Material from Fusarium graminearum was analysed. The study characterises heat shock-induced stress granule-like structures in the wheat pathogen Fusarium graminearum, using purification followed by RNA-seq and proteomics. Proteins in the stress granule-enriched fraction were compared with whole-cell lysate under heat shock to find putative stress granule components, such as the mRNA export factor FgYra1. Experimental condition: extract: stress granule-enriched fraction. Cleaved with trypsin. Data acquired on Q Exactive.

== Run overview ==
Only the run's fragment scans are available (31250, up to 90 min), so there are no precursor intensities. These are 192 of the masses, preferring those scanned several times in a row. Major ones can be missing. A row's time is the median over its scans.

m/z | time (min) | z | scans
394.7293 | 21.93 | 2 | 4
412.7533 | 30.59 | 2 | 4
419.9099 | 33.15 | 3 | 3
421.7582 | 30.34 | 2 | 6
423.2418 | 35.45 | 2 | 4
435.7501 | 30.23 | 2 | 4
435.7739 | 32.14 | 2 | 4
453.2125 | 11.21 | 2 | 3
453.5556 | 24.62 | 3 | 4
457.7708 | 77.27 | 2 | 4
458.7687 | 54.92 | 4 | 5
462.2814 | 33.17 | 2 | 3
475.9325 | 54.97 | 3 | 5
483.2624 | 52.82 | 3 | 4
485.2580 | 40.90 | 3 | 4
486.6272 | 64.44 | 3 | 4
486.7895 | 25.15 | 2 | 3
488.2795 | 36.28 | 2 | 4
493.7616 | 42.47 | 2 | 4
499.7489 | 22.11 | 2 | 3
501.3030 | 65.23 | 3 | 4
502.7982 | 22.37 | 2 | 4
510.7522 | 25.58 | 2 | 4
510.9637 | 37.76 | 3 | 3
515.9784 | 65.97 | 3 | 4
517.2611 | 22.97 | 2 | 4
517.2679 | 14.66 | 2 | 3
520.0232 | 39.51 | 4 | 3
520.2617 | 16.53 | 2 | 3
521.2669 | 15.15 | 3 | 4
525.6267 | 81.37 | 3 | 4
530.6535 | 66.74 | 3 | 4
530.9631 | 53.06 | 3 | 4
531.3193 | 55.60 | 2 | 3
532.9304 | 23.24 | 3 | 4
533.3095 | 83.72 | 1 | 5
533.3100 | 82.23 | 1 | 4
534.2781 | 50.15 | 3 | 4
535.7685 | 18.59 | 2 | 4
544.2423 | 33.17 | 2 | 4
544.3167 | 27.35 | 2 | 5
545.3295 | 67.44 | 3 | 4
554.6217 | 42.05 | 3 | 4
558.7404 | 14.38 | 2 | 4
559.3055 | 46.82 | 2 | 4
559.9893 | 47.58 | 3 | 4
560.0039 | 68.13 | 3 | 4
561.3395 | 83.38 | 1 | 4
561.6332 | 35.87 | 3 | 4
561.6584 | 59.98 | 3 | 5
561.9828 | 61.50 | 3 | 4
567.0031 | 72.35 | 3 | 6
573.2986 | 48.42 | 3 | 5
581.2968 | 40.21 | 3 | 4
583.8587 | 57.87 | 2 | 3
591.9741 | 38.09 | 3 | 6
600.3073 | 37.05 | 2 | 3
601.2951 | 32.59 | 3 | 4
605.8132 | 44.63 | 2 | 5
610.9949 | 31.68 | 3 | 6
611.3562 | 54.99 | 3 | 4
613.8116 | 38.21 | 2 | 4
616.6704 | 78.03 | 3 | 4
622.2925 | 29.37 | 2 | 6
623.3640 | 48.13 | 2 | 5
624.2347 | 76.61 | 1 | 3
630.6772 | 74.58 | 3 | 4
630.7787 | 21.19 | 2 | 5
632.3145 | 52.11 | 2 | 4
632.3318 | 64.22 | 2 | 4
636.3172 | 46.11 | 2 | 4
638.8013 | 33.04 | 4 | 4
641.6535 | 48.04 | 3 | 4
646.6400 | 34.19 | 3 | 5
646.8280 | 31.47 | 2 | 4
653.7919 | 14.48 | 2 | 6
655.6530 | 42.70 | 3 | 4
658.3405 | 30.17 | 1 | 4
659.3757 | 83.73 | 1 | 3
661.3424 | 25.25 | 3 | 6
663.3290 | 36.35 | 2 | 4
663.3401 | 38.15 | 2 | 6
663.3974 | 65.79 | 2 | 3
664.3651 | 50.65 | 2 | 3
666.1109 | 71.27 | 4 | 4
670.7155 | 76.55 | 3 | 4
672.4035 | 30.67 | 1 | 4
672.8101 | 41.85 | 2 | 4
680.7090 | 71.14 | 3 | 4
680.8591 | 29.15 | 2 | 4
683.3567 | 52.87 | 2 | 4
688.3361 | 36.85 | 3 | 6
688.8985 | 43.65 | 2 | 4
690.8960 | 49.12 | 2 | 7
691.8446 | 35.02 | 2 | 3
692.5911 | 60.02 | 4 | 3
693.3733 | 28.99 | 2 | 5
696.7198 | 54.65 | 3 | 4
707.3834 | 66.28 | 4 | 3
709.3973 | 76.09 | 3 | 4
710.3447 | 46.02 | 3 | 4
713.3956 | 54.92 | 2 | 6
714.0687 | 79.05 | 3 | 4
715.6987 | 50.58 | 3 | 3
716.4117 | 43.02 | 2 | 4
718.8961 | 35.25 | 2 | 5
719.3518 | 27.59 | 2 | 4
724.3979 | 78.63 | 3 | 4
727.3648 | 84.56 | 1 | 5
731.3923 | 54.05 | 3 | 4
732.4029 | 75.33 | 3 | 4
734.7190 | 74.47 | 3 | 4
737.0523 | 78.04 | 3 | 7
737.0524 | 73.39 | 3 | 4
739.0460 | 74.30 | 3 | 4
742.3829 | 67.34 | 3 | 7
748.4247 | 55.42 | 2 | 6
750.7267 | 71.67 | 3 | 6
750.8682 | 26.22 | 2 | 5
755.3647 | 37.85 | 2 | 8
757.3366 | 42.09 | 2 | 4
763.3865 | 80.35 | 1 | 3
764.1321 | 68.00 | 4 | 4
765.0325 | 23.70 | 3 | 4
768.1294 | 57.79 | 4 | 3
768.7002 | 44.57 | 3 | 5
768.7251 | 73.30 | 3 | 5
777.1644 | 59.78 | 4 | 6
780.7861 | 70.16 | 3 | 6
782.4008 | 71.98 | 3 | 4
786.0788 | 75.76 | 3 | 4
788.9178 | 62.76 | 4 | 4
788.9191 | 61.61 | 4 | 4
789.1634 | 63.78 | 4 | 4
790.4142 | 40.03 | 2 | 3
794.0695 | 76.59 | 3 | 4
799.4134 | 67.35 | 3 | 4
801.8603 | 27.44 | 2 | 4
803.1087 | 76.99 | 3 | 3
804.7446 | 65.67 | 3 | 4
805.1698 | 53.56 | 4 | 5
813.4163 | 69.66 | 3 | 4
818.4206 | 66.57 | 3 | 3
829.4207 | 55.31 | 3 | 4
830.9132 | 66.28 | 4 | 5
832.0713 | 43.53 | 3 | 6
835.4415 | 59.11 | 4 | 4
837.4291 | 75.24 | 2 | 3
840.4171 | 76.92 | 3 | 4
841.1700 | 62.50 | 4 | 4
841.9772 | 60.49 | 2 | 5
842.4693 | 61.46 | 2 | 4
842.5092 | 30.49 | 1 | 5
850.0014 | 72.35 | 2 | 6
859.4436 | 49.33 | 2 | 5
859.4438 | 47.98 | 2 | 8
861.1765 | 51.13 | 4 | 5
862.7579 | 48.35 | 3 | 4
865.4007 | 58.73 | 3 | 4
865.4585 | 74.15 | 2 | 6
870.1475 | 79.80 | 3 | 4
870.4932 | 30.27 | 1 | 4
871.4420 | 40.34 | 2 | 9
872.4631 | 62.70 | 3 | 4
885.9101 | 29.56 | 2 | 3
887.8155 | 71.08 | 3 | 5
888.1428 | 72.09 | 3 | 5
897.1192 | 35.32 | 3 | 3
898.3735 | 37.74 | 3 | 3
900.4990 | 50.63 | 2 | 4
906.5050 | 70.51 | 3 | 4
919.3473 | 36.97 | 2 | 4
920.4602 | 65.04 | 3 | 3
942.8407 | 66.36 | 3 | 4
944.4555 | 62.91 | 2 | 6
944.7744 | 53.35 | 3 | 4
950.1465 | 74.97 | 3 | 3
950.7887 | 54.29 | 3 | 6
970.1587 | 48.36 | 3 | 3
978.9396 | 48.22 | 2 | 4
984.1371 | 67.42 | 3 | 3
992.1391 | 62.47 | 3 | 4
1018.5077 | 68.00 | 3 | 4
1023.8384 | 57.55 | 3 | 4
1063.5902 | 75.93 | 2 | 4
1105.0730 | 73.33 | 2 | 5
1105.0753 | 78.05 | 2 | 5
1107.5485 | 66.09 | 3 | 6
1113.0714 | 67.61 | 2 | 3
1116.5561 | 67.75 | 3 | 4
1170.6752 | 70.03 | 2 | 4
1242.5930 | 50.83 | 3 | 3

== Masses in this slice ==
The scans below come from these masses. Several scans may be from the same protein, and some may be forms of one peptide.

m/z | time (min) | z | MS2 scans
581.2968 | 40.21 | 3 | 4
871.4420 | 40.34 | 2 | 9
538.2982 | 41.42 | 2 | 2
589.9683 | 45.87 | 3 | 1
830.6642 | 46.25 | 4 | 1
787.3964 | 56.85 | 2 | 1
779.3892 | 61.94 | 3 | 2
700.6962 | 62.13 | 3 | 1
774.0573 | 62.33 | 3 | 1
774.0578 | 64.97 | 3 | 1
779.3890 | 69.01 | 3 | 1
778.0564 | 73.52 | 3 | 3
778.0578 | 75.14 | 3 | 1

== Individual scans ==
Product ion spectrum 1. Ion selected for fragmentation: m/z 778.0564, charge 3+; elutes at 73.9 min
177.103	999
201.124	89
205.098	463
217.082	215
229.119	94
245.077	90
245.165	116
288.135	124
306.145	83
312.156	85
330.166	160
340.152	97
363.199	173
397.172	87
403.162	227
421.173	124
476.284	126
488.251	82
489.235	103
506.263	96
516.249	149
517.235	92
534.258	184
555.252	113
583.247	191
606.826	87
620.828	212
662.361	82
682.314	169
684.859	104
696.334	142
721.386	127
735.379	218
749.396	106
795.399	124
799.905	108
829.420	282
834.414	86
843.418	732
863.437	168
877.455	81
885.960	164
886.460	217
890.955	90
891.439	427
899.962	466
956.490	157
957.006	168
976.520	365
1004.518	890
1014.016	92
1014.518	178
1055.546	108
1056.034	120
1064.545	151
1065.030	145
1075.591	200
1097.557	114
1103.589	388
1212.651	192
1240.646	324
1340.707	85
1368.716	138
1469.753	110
Peptide: GFTDLLSETGAHVLNS(+27.99)WLSTR 0.50; else GFTDLLSET(+27.99)GAHVLNSWLSTR 0.15
The peaks do not settle the modification site.
Labelled peaks, taking the likeliest candidate: 177.103 is a2; 1004.518 is y8; 843.418 is y15(2+); 899.962 is y16(2+); 205.098 is b2; 891.439 is y7; 1103.589 is y9; 1240.646 is y10; 403.162 is b4-H2O; 735.379 is y13(2+); 217.082 is internal-TD; 620.828 is y10(2+); 534.258 is b5; 1014.518 is y18(2+) M+1; 363.199 is y3; 330.166 is internal-TDL; 1064.545 is y19(2+); 516.249 is b5-H2O; 1368.716 is y12; 476.284 is y4; 421.173 is b4; 288.135 is b3-H2O; 1056.034 is y19-NH3(2+); 1469.753 is y13; 799.905 is y14(2+); 1055.546 is y19-H2O(2+); 684.859 is y12(2+); 506.263 is a5; 229.119 is internal-DL; 1014.016 is y18(2+); 890.955 is y16-H2O(2+); 201.124 is internal-LS; 834.414 is y15-H2O(2+); 312.156 is internal-TDL-H2O; 306.145 is b3; 662.361 is y5; 488.251 is internal-WLST

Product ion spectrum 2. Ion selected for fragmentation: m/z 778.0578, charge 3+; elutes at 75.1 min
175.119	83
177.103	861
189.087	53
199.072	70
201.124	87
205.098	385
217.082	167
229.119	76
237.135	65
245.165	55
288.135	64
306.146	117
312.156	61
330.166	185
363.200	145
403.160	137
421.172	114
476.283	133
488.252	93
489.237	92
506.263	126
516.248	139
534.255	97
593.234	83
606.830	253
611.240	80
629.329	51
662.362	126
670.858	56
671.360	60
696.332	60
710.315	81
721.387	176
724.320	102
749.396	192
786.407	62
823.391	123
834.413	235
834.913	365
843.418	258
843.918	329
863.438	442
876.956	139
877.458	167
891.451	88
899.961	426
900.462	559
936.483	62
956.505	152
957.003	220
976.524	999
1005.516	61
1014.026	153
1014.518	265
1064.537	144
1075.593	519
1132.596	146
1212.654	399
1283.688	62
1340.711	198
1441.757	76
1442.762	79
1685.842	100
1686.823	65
Peptide: GFTDLLS(+27.99)ETGAHVLNSWLSTR 0.85
Labelled peaks: 976.524 is y8; 177.103 is a2; 900.462 is y16(2+) M+1; 1075.593 is y9; 863.438 is y7; 899.961 is y16(2+); 1212.654 is y10; 205.098 is b2; 834.913 is y15-NH3(2+); 843.918 is y15(2+) M+1; 1014.518 is y18(2+) M+1; 843.418 is y15(2+); 606.830 is y10(2+); 834.413 is y15-H2O(2+); 957.003 is y17(2+) M+1; 1340.711 is y12; 749.396 is y6; 330.166 is internal-TDL; 721.387 is y13(2+); 217.082 is internal-TD; 1014.026 is y18(2+); 956.505 is y17(2+); 363.200 is y3; 1064.537 is y19(2+); 516.248 is b5-H2O; 403.160 is b4-H2O; 476.283 is y4; 506.263 is a5; 662.362 is y5; 306.146 is b3; 421.172 is b4; 1685.842 is y15; 534.255 is b5; 488.252 is internal-WLST; 891.451 is y16-NH3(2+); 201.124 is internal-LS; 175.119 is y1; 1442.762 is y13 M+1; 229.119 is internal-DL; 1441.757 is y13; 199.072 is internal-TD-H2O; 237.135 is internal-HV; 288.135 is b3-H2O; 1283.688 is y11; 312.156 is internal-TDL-H2O; 671.360 is y12(2+) M+1; 670.858 is y12(2+); 189.087 is internal-ST; 629.329 is b6-H2O

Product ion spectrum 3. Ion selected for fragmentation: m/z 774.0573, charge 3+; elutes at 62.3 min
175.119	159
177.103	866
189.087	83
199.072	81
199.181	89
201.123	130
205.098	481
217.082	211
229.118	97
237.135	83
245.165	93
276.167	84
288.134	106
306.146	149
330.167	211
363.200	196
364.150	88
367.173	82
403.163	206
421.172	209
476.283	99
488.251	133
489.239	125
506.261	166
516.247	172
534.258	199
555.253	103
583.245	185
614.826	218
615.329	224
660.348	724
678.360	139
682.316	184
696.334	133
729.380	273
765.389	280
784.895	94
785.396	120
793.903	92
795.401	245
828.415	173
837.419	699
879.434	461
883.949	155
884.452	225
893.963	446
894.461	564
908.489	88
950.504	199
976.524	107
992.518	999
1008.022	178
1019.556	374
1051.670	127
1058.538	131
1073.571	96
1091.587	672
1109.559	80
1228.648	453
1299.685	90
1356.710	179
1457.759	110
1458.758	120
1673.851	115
Against scan 2, this peptide measures about 12.00 Da lighter. The peaks in common include that scan's b2, b3, b4, b5, y1, y3 and y4. Shifted by that mass, divided by the ion's charge: scan 2's y15(2+) to 837.419, y16(2+) to 893.963, y17(2+) to 950.504, y18(2+) to 1008.022, y19(2+) to 1058.538.
Peptide: GFTDLLSETGAHVLNSW(+15.99)LSTR 0.90
Labelled peaks: 992.518 is y8; 177.103 is a2; 660.348 is y5-H2O; 837.419 is y15(2+); 1091.587 is y9; 894.461 is y16(2+) M+1; 205.098 is b2; 879.434 is y7; 1228.648 is y10; 893.963 is y16(2+); 765.389 is y6; 729.380 is y13(2+); 615.329 is y10(2+) M+1; 614.826 is y10(2+); 217.082 is internal-TD; 330.167 is internal-TDL; 421.172 is b4; 403.163 is b4-H2O; 950.504 is y17(2+); 534.258 is b5; 363.200 is y3; 1356.710 is y12; 1008.022 is y18(2+); 828.415 is y15-H2O(2+); 516.247 is b5-H2O; 506.261 is a5; 175.119 is y1; 306.146 is b3; 678.360 is y5; 488.251 is y8-NH3(2+); 1058.538 is y19(2+); 201.123 is internal-LS; 785.396 is y14-NH3(2+); 1458.758 is y13 M+1; 1457.759 is y13; 288.134 is b3-H2O; 476.283 is y4; 229.118 is internal-DL; 1073.571 is y9-H2O; 784.895 is y14-H2O(2+); 793.903 is y14(2+); 1299.685 is y11; 364.150 is internal-FTD; 276.167 is y2; 189.087 is internal-ST; 237.135 is internal-HV; 367.173 is internal-TGAH; 199.072 is internal-TD-H2O

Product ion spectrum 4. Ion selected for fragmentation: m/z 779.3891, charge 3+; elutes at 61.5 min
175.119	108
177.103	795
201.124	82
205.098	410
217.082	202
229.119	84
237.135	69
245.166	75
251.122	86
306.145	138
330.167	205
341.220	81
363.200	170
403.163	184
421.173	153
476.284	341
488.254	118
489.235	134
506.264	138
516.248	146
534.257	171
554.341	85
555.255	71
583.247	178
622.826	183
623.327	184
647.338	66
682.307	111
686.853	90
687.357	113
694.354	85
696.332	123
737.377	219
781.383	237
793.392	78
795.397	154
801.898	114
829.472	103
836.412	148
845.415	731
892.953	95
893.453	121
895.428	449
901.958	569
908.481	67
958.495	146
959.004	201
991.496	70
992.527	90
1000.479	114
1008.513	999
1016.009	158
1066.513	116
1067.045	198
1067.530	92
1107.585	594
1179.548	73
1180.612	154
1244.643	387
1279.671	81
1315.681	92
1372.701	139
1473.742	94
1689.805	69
Against scan 2, this peptide measures about 3.99 Da heavier. The peaks in common include that scan's b2, b3, b4, b5, y1, y3 and y4. Shifted by that mass, divided by the ion's charge: that scan's y15(2+) to 845.415, y16(2+) to 901.958, y17(2+) to 958.495, y18(2+) to 1016.009.
Peptide: GFTDLLSETGAHVLNSW(+31.99)LSTR 0.90
Labelled peaks: 1008.513 is y8; 177.103 is a2; 845.415 is y15(2+); 1107.585 is y9; 901.958 is y16(2+); 895.428 is y7; 205.098 is b2; 1244.643 is y10; 476.284 is y4; 781.383 is y6; 737.377 is y13(2+); 330.167 is internal-TDL; 217.082 is internal-TD; 959.004 is y17(2+) M+1; 623.327 is y10(2+) M+1; 403.163 is b4-H2O; 622.826 is y10(2+); 534.257 is b5; 363.200 is y3; 1016.009 is y18(2+); 421.173 is b4; 836.412 is y15-H2O(2+); 516.248 is b5-H2O; 958.495 is y17(2+); 1372.701 is y12; 306.145 is b3; 506.264 is a5; 893.453 is y16-H2O(2+) M+1; 801.898 is y14(2+); 687.357 is y12(2+) M+1; 175.119 is y1; 892.953 is y16-H2O(2+); 1473.742 is y13; 1315.681 is y11; 686.853 is y12(2+); 694.354 is y5; 229.119 is internal-DL; 201.124 is internal-LS; 793.392 is y14-NH3(2+); 991.496 is y8-NH3; 237.135 is internal-HV; 647.338 is b6

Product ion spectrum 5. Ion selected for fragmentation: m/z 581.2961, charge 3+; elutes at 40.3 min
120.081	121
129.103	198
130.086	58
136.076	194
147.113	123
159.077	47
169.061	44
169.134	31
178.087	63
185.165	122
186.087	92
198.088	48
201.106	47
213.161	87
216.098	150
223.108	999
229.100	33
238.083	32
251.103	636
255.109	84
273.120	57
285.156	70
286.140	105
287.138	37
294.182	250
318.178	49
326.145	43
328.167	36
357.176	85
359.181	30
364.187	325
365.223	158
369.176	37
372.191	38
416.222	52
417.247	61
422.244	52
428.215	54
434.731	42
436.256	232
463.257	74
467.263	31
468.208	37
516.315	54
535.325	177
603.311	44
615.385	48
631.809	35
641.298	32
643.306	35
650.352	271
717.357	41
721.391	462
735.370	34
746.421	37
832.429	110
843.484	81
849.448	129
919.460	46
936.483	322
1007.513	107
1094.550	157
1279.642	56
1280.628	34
Peptide: SYIVGQSASQADVAAFK 0.99
Labelled peaks: 223.108 is a2; 251.103 is b2; 721.391 is y7; 364.187 is b3; 936.483 is y9; 650.352 is y6; 294.182 is y2; 436.256 is y4; 129.103 is y1-H2O; 136.076 is immonium Y; 535.325 is y5; 365.223 is y3; 1094.550 is y11; 216.098 is internal-QS; 849.448 is y8; 147.113 is y1; 185.165 is internal-IV-CO; 120.081 is immonium F; 832.429 is y8-NH3; 1007.513 is y10; 286.140 is internal-ADV; 186.087 is internal-GQ; 213.161 is internal-IV; 357.176 is internal-ADVA; 255.109 is internal-GQS-H2O; 463.257 is b4; 285.156 is internal-VGQ; 130.086 is y1-NH3; 273.120 is internal-GQS; 1279.642 is y13; 416.222 is y8-H2O(2+); 198.088 is internal-QS-H2O; 159.077 is internal-SA; 919.460 is y9-NH3; 717.357 is b7-H2O; 372.191 is internal-VGQS; 287.138 is internal-QSA; 631.809 is y13-NH3(2+); 735.370 is b7

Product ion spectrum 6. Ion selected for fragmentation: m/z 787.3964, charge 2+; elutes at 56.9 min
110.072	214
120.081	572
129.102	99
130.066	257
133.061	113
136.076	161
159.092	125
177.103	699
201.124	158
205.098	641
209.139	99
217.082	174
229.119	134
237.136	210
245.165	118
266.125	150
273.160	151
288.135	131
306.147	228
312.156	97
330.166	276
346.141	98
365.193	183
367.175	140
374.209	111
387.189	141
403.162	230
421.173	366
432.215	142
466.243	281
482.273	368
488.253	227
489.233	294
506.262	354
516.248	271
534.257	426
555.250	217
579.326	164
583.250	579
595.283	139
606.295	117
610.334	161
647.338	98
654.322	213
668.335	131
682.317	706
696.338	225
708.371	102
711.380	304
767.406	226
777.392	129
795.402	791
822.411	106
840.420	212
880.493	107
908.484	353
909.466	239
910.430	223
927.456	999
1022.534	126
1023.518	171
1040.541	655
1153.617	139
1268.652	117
Against scan 3, the neutral mass is about 746.37 Da lighter. Shared peaks include that scan's b2, b3, b4 and b5. Shifted by that mass: scan 3's y7 to 133.061 (y1 here), y10 to 482.273 (y4 here), y12 to 610.334 (y6 here), y13 to 711.380 (y7 here).
Peptide: GFTDLLSETGAHVLN 0.99
Labelled peaks: 927.456 is y9; 177.103 is a2; 1040.541 is y10; 205.098 is b2; 120.081 is immonium F; 534.257 is b5; 482.273 is y4; 421.173 is b4; 506.262 is a5; 711.380 is y7; 330.166 is internal-TDL; 516.248 is b5-H2O; 403.162 is b4-H2O; 306.147 is b3; 910.430 is y9-NH3; 110.072 is immonium H; 840.420 is y8; 237.136 is internal-HV; 365.193 is internal-GAHV; 217.082 is internal-TD; 1023.518 is y10-NH3; 610.334 is y6; 201.124 is internal-LS; 266.125 is internal-GAH; 367.175 is internal-TGAH; 1153.617 is y11; 229.119 is y2-NH3; 288.135 is b3-H2O; 1022.534 is y10-H2O; 606.295 is b12-H2O(2+); 1268.652 is y12; 133.061 is y1; 822.411 is y8-H2O; 209.139 is internal-HV-CO; 647.338 is b6; 312.156 is internal-TDL-H2O

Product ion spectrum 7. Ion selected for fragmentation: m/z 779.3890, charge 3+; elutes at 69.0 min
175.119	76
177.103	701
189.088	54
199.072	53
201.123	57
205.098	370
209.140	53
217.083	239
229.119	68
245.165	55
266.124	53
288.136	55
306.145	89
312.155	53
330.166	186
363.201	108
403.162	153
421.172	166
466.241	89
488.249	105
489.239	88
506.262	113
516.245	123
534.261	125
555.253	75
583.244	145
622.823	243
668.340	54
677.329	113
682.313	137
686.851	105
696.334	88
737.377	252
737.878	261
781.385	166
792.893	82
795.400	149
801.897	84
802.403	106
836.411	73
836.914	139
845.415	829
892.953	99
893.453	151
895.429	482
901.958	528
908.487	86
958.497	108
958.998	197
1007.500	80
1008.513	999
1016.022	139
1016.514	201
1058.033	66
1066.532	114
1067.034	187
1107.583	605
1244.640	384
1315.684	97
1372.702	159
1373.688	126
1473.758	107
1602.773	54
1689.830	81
The same precursor as scan 4, but 8 min later. Recurring here: scan 4's y12(2+), y13, y13(2+), y14(2+), y15(2+), y16(2+), y17(2+) and y18(2+).
Peptide: GFTDLLSETGAHVLNSW(+31.99)LSTR 0.85
Labelled peaks: 1008.513 is y8; 845.415 is y15(2+); 177.103 is a2; 1107.583 is y9; 901.958 is y16(2+); 895.429 is y7; 1244.640 is y10; 205.098 is b2; 737.878 is y13(2+) M+1; 737.377 is y13(2+); 622.823 is y10(2+); 217.083 is internal-TD; 958.998 is y17(2+) M+1; 1067.034 is y19(2+) M+1; 330.166 is internal-TDL; 421.172 is b4; 781.385 is y6; 1372.702 is y12; 403.162 is b4-H2O; 893.453 is y16-NH3(2+); 836.914 is y15-H2O(2+) M+1; 1016.022 is y18(2+); 534.261 is b5; 516.245 is b5-H2O; 1066.532 is y19(2+); 506.262 is a5; 677.329 is y5-NH3; 958.497 is y17(2+); 363.201 is y3; 1473.758 is y13; 802.403 is y14(2+) M+1; 686.851 is y12(2+); 892.953 is y16-H2O(2+); 1315.684 is y11; 306.145 is b3; 801.897 is y14(2+); 792.893 is y14-H2O(2+); 1689.830 is y15; 1007.500 is y18-NH3(2+); 175.119 is y1; 836.411 is y15-H2O(2+); 229.119 is internal-DL; 1058.033 is y19-NH3(2+); 201.123 is internal-LS; 288.136 is b3-H2O; 189.088 is internal-ST; 1602.773 is y14; 266.124 is internal-GAH; 199.072 is internal-TD-H2O; 312.155 is internal-TDL-H2O

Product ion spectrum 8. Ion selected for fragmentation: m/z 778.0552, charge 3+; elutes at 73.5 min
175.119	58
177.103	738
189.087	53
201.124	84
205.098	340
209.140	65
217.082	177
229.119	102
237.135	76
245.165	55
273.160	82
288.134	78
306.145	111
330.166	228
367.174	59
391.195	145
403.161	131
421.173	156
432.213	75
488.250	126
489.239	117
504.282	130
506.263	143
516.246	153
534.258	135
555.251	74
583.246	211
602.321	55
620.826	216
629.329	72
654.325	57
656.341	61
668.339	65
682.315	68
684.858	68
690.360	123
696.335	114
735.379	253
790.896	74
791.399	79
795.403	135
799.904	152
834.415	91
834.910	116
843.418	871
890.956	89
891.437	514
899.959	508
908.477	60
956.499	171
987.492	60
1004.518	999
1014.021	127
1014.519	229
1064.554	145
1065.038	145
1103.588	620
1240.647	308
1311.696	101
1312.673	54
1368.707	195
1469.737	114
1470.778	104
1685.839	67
Same precursor as scan 2, but 2 min earlier. A modification may sit on another residue here, which would move the fragments between the two sites. Recurring here: scan 2's b4, b5, y1, y15, y15(2+), y16(2+), y17(2+) and y18(2+).
Peptide: GFTDLLSETGAHVLNSWLS(+27.99)TR 0.65; else GFTDLLSETGAHVLNSWLST(+27.99)R 0.20
The peaks do not settle the modification site.
Labelled peaks, taking the likeliest candidate: 1004.518 is y8; 843.418 is y15(2+); 177.103 is a2; 1103.588 is y9; 891.437 is y7; 899.959 is y16(2+); 205.098 is b2; 1240.647 is y10; 735.379 is y13(2+); 1014.519 is y18(2+) M+1; 330.166 is internal-TDL; 620.826 is y10(2+); 1368.707 is y12; 217.082 is internal-TD; 956.499 is y17(2+); 421.173 is b4; 516.246 is b5-H2O; 799.904 is y14(2+); 391.195 is y3; 506.263 is a5; 534.258 is b5; 403.161 is b4-H2O; 504.282 is y4; 1014.021 is y18(2+); 690.360 is y5; 834.910 is y15-NH3(2+); 1469.737 is y13; 306.145 is b3; 229.119 is internal-DL; 1311.696 is y11; 834.415 is y15-H2O(2+); 890.956 is y16-H2O(2+); 201.124 is internal-LS; 791.399 is y14-NH3(2+); 288.134 is b3-H2O; 237.135 is internal-HV; 790.896 is y14-H2O(2+); 629.329 is b6-H2O; 684.858 is y12(2+); 1685.839 is y15; 209.140 is internal-HV-CO; 656.341 is y11(2+); 987.492 is y8-NH3; 367.174 is internal-TGAH; 175.119 is y1; 189.087 is internal-TD-CO

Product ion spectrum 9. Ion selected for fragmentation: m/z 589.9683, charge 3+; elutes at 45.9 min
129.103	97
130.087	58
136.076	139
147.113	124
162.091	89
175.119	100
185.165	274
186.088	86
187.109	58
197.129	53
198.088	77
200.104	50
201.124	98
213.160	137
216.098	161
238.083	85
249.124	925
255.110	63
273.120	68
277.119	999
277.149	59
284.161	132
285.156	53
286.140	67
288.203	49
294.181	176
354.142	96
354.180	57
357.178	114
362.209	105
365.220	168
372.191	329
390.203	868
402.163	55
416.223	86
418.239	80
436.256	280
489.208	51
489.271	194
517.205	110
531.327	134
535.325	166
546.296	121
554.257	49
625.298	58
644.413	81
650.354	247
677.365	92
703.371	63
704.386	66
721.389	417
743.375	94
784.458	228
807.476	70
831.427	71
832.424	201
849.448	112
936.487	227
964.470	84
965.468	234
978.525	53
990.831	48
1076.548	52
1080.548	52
Compared with scan 5, this peptide measures about 26.02 Da heavier. The peaks in common include scan 5's y2, y3, y4, y5, y6, y7, y8 and y9. Shifted by that mass: scan 5's b2 to 277.119, b3 to 390.203, b4 to 489.271.
Peptide: (+26.02)-SYIVGQSASQADVAAFK 0.85
Labelled peaks: 277.119 is b2; 249.124 is a2; 390.203 is b3; 721.389 is y7; 372.191 is b3-H2O; 436.256 is y4; 185.165 is internal-IV-CO; 650.354 is y6; 936.487 is y9; 832.424 is b8; 489.271 is b4; 294.181 is y2; 365.220 is y3; 535.325 is y5; 216.098 is internal-QS; 136.076 is immonium Y; 213.160 is internal-IV; 147.113 is y1; 546.296 is b5; 357.178 is internal-ADVA; 849.448 is y8; 362.209 is a3; 129.103 is y1-H2O; 743.375 is b7-H2O; 186.088 is internal-GQ; 416.223 is y8-H2O(2+); 198.088 is internal-QS-H2O; 273.120 is internal-GQS; 286.140 is internal-ADV; 255.110 is internal-GQS-H2O; 130.087 is y1-NH3; 402.163 is internal-SQAD; 285.156 is internal-VGQ; 1076.548 is y11-H2O; 200.104 is internal-QA

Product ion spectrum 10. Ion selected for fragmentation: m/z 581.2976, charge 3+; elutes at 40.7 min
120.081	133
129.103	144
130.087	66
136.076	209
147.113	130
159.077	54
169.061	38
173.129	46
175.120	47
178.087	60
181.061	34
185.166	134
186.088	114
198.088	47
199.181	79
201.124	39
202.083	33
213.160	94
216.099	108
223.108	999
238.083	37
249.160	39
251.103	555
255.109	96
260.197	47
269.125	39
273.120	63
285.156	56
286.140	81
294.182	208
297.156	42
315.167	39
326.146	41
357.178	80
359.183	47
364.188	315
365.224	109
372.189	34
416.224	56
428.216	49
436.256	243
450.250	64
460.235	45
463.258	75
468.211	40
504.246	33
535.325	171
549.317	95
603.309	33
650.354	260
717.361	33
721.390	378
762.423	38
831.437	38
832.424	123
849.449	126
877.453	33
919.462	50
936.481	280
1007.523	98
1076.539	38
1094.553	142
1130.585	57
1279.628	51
The same precursor as scan 5 and at about the same time. Recurring here: scan 5's y5, y6, y7, y8, y9, y10, y11 and y13.
Peptide: SYIVGQSASQADVAAFK 0.99
Labelled peaks: 223.108 is a2; 251.103 is b2; 721.390 is y7; 364.188 is b3; 936.481 is y9; 650.354 is y6; 436.256 is y4; 136.076 is immonium Y; 294.182 is y2; 535.325 is y5; 129.103 is y1-H2O; 1094.553 is y11; 185.166 is internal-IV-CO; 120.081 is immonium F; 147.113 is y1; 849.449 is y8; 832.424 is y8-NH3; 186.088 is internal-GQ; 216.099 is internal-QS; 1007.523 is y10; 255.109 is internal-GQS-H2O; 213.160 is internal-IV; 286.140 is internal-ADV; 357.178 is internal-ADVA; 463.258 is b4; 130.087 is y1-NH3; 273.120 is internal-GQS; 416.224 is y8-H2O(2+); 285.156 is internal-VGQ; 159.077 is internal-SA; 1279.628 is y13; 919.462 is y9-NH3; 198.088 is internal-QS-H2O; 460.235 is y9-NH3(2+); 831.437 is y8-H2O; 1076.539 is y11-H2O; 372.189 is internal-VGQS; 717.361 is b7-H2O

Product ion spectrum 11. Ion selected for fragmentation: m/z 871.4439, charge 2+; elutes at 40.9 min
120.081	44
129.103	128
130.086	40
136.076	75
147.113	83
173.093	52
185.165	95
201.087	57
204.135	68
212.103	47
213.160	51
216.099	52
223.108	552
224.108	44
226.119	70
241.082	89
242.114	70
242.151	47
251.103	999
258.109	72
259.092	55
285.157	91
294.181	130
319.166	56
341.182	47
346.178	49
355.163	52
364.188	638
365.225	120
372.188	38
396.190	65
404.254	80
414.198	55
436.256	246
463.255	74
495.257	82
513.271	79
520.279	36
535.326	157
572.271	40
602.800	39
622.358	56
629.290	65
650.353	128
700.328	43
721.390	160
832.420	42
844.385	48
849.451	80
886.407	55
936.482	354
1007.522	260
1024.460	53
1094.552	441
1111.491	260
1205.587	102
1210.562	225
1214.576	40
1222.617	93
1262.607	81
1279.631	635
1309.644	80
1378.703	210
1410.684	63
The same neutral mass as scan 10, at another charge and at about the same time. Recurring here: scan 10's y5, y6, y7, y8, y9, y10, y11 and y13.
Peptide: SYIVGQSASQADVAAFK 0.99
Labelled peaks: 251.103 is b2; 364.188 is b3; 1279.631 is y13; 223.108 is a2; 1094.552 is y11; 936.482 is y9; 1007.522 is y10; 436.256 is y4; 1378.703 is y14; 721.390 is y7; 535.326 is y5; 294.181 is y2; 129.103 is y1-H2O; 650.353 is y6; 1205.587 is y12-NH3; 185.165 is internal-IV-CO; 1222.617 is y12; 285.157 is internal-VGQ; 147.113 is y1; 495.257 is y10-H2O(2+); 1262.607 is y13-NH3; 849.451 is y8; 136.076 is immonium Y; 463.255 is b4; 414.198 is internal-QADV; 216.099 is internal-QS; 213.160 is internal-IV; 346.178 is b3-H2O; 242.151 is internal-VAA; 120.081 is immonium F; 832.420 is y8-NH3; 130.086 is y1-NH3; 602.800 is y12-H2O(2+); 372.188 is internal-VGQS; 520.279 is b5

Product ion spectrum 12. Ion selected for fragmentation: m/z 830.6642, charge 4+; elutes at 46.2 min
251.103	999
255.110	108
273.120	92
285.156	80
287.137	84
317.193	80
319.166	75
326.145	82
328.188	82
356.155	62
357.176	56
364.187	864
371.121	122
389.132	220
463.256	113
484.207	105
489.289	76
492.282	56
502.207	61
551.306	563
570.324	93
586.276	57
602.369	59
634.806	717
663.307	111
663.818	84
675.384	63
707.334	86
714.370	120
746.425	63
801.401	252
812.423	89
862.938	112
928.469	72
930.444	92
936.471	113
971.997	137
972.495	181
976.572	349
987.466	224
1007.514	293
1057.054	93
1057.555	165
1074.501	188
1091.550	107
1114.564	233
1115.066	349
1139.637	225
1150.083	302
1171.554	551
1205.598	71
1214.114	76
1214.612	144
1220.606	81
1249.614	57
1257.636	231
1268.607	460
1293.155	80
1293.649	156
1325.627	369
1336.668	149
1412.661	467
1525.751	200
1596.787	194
Compared with scan 11, this peptide measures about 1577.75 Da heavier. The peaks in common include scan 11's b2, b3 and b4.
Peptide: SYIVGQSASQADVAAFKALSGPPSGESYPHAAR 0.99
Labelled peaks: 251.103 is b2; 364.187 is b3; 634.806 is y12(2+); 551.306 is y5; 1171.554 is y11; 1412.661 is y14; 1268.607 is y12; 1325.627 is y13; 1115.066 is b23-NH3(2+); 1150.083 is y23(2+); 1007.514 is y20(2+); 801.401 is y7; 1114.564 is y22(2+); 1257.636 is y25(2+); 987.466 is y9; 1525.751 is y15; 1596.787 is y16; 1074.501 is y10; 972.495 is y19(2+) M+1; 1057.555 is y21(2+) M+1; 1293.649 is y26(2+) M+1; 1336.668 is y27(2+); 1214.612 is y24(2+) M+1; 971.997 is y19(2+); 714.370 is y6; 936.471 is y18(2+); 463.256 is b4; 862.938 is y17(2+); 255.110 is internal-GQS-H2O; 1057.054 is y21(2+); 273.120 is internal-GQS; 930.444 is y8; 287.137 is internal-QSA; 285.156 is internal-VGQ; 1293.155 is y26(2+); 317.193 is y3; 1214.114 is y24(2+); 1205.598 is y24-NH3(2+); 586.276 is y11(2+); 357.176 is internal-ADVA

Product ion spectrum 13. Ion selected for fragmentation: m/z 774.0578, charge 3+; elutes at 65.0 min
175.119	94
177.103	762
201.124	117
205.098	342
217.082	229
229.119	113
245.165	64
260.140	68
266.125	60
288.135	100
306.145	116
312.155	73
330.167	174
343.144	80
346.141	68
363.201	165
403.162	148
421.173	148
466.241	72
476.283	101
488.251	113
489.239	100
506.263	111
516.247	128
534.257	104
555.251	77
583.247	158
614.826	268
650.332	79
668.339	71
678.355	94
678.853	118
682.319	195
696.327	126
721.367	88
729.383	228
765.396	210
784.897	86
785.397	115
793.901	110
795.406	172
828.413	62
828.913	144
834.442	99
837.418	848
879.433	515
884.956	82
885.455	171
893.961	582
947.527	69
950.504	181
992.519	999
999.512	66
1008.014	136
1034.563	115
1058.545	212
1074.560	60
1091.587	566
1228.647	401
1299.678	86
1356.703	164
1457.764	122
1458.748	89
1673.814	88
Same precursor as scan 3, but 3 min later. The peaks in common include that scan's y13, y13(2+), y14(2+), y15(2+), y16(2+), y17(2+), y18(2+) and y19(2+).
Peptide: GFTDLLSETGAHVLNSW(+15.99)LSTR 0.90
Labelled peaks: 992.519 is y8; 837.418 is y15(2+); 177.103 is a2; 893.961 is y16(2+); 1091.587 is y9; 879.433 is y7; 1228.647 is y10; 205.098 is b2; 614.826 is y10(2+); 217.082 is internal-TD; 729.383 is y13(2+); 1058.545 is y19(2+); 765.396 is y6; 950.504 is y17(2+); 330.167 is internal-TDL; 885.455 is y16-H2O(2+) M+1; 363.201 is y3; 1356.703 is y12; 421.173 is b4; 403.162 is b4-H2O; 1008.014 is y18(2+); 516.247 is b5-H2O; 1457.764 is y13; 678.853 is y12(2+); 201.124 is internal-LS; 306.145 is b3; 785.397 is y14-H2O(2+) M+1; 488.251 is y8-NH3(2+); 229.119 is internal-DL; 506.263 is a5; 793.901 is y14(2+); 534.257 is b5; 476.283 is y4; 288.135 is b3-H2O; 678.355 is y5; 175.119 is y1; 1673.814 is y15; 721.367 is b14(2+); 784.897 is y14-H2O(2+); 1299.678 is y11; 884.956 is y16-H2O(2+); 312.155 is internal-TDL-H2O; 828.413 is y15-H2O(2+); 1074.560 is y9-NH3; 266.125 is internal-GAH

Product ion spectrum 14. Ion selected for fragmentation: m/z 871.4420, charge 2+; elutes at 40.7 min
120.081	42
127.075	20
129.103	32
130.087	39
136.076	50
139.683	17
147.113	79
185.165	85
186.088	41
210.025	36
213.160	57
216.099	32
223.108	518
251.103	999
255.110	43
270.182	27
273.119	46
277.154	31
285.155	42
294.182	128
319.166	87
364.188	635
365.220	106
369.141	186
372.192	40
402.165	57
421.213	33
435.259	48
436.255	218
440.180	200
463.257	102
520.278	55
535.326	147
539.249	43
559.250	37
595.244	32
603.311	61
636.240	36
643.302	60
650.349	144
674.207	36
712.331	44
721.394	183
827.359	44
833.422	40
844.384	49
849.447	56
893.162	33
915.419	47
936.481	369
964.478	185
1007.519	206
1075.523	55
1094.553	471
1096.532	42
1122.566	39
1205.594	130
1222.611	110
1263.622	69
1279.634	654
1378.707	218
The same neutral mass as scan 10, in a different charge state and at about the same time. Shared peaks include that scan's y5, y6, y7, y8, y9, y10, y11 and y13.
Peptide: SYIVGQSASQADVAAFK 0.99
Labelled peaks: 251.103 is b2; 1279.634 is y13; 364.188 is b3; 223.108 is a2; 1094.553 is y11; 936.481 is y9; 436.255 is y4; 1378.707 is y14; 1007.519 is y10; 721.394 is y7; 535.326 is y5; 650.349 is y6; 1205.594 is y12-NH3; 294.182 is y2; 1222.611 is y12; 365.220 is y3; 463.257 is b4; 185.165 is internal-IV-CO; 147.113 is y1; 213.160 is internal-IV; 402.165 is internal-SQAD; 849.447 is y8; 520.278 is b5; 136.076 is immonium Y; 435.259 is a4; 273.119 is internal-GQS; 255.110 is internal-GQS-H2O; 120.081 is immonium F; 285.155 is internal-VGQ; 186.088 is internal-GQ; 372.192 is internal-VGQS; 130.087 is y1-NH3; 129.103 is y1-H2O; 216.099 is internal-QS; 277.154 is y2-NH3; 270.182 is internal-IVG

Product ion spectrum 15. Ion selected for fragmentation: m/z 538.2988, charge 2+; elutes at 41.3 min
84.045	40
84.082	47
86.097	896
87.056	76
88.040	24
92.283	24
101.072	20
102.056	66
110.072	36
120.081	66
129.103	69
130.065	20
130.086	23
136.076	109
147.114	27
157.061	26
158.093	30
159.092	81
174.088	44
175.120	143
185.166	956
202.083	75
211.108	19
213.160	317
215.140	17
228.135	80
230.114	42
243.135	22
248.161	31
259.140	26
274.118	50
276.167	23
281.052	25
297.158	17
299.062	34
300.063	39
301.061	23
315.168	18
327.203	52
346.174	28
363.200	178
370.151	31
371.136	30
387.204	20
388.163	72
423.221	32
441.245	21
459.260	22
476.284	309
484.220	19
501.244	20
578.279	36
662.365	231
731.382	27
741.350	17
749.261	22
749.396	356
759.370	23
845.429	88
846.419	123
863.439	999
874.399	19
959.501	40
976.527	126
Relative to scan 3, the neutral mass is about 1244.57 Da lighter. Shared peaks include that scan's y1, y2, y3 and y4.
Peptide: VLNSWLSTR 0.99
Labelled peaks: 863.439 is y7; 185.166 is a2; 86.097 is immonium L/I; 749.396 is y6; 213.160 is b2; 476.284 is y4; 662.365 is y5; 363.200 is y3; 175.120 is y1; 976.527 is y8; 846.419 is y7-NH3; 845.429 is y7-H2O; 159.092 is immonium W; 228.135 is internal-LN; 87.056 is immonium N; 202.083 is internal-NS; 388.163 is internal-NSW; 327.203 is b3; 274.118 is internal-SW; 174.088 is internal-NS-CO; 959.501 is y8-NH3; 423.221 is y7-H2O(2+); 370.151 is internal-NSW-H2O; 158.093 is y1-NH3; 346.174 is y3-NH3; 731.382 is y6-H2O; 259.140 is y2-NH3; 276.167 is y2; 459.260 is y4-NH3; 501.244 is internal-LNSW; 387.204 is internal-SWL; 315.168 is internal-LNS; 297.158 is internal-LNS-H2O

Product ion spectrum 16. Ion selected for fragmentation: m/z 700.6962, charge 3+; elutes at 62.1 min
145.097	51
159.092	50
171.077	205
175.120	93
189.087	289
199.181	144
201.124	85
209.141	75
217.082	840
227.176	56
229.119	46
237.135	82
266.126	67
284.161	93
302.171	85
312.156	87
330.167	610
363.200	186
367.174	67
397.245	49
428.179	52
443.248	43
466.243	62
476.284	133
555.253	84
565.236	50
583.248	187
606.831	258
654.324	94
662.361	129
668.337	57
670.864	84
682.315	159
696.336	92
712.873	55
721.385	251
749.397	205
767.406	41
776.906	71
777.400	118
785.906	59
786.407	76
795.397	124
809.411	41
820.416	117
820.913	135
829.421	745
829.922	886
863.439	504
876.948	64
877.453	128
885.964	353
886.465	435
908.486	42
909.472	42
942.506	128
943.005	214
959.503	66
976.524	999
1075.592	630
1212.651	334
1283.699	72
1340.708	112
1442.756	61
Against scan 15, this peptide measures about 1024.48 Da heavier. The peaks in common include scan 15's y1, y3, y4, y5, y6, y7 and y8.
Peptide: TDLLSETGAHVLNSWLSTR 0.99
Labelled peaks: 976.524 is y8; 829.922 is y15(2+) M+1; 217.082 is b2; 829.421 is y15(2+); 1075.592 is y9; 330.167 is b3; 863.439 is y7; 886.465 is y16(2+) M+1; 885.964 is y16(2+); 1212.651 is y10; 189.087 is a2; 606.831 is y10(2+); 721.385 is y13(2+); 943.005 is y17(2+) M+1; 749.397 is y6; 363.200 is y3; 199.181 is internal-LL-CO; 820.913 is y15-NH3(2+); 476.284 is y4; 662.361 is y5; 877.453 is y16-NH3(2+); 942.506 is y17(2+); 820.416 is y15-H2O(2+); 1340.708 is y12; 175.120 is y1; 312.156 is b3-H2O; 302.171 is a3; 201.124 is internal-LS; 670.864 is y12(2+); 237.135 is internal-HV; 786.407 is y14(2+) M+1; 209.141 is internal-HV-CO; 1283.699 is y11; 776.906 is y14-H2O(2+); 266.126 is internal-GAH; 367.174 is internal-TGAH; 959.503 is y8-NH3; 785.906 is y14(2+); 227.176 is internal-LL; 712.873 is y13-NH3(2+); 159.092 is immonium W; 229.119 is internal-DL; 443.248 is b4

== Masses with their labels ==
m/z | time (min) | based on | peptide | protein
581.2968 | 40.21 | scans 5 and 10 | SYIVGQSASQADVAAFK | Elongation factor 1-beta (A0A2H3FTD3)
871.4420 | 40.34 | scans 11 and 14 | SYIVGQSASQADVAAFK | Elongation factor 1-beta (A0A2H3FTD3)
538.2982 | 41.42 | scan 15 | VLNSWLSTR | Elongation factor 1-beta (A0A2H3FTD3)
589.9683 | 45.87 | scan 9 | (+26.02)-SYIVGQSASQADVAAFK | Elongation factor 1-beta (A0A2H3FTD3)
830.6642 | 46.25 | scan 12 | SYIVGQSASQADVAAFKALSGPPSGESYPHAAR | Elongation factor 1-beta (A0A2H3FTD3)
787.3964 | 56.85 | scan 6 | GFTDLLSETGAHVLN | Elongation factor 1-beta (A0A2H3FTD3)
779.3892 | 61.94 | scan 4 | GFTDLLSETGAHVLNSW(+31.99)LSTR | Elongation factor 1-beta (A0A2H3FTD3)
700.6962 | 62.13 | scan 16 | TDLLSETGAHVLNSWLSTR | Elongation factor 1-beta (A0A2H3FTD3)
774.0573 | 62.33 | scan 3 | GFTDLLSETGAHVLNSW(+15.99)LSTR | Elongation factor 1-beta (A0A2H3FTD3)
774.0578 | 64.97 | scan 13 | GFTDLLSETGAHVLNSW(+15.99)LSTR | Elongation factor 1-beta (A0A2H3FTD3)
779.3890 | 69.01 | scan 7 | GFTDLLSETGAHVLNSW(+31.99)LSTR | Elongation factor 1-beta (A0A2H3FTD3)
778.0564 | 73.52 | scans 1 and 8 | GFTDLLSETGAHVLNSWLS(+27.99)TR (site uncertain) | Elongation factor 1-beta (A0A2H3FTD3)
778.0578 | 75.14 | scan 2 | GFTDLLS(+27.99)ETGAHVLNSWLSTR | Elongation factor 1-beta (A0A2H3FTD3)

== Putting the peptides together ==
- Scans 2, 3, 4, 5, 6, 7, 8, 9, 10, 11, 12, 13, 14, 15 and 16: 6 peptides of Elongation factor 1-beta (FUG_LOCUS257877, A0A2H3FTD3, Gibberella zeae). These scans cover residues 2-55 of its 234 residues. Scan 1 may belong here too.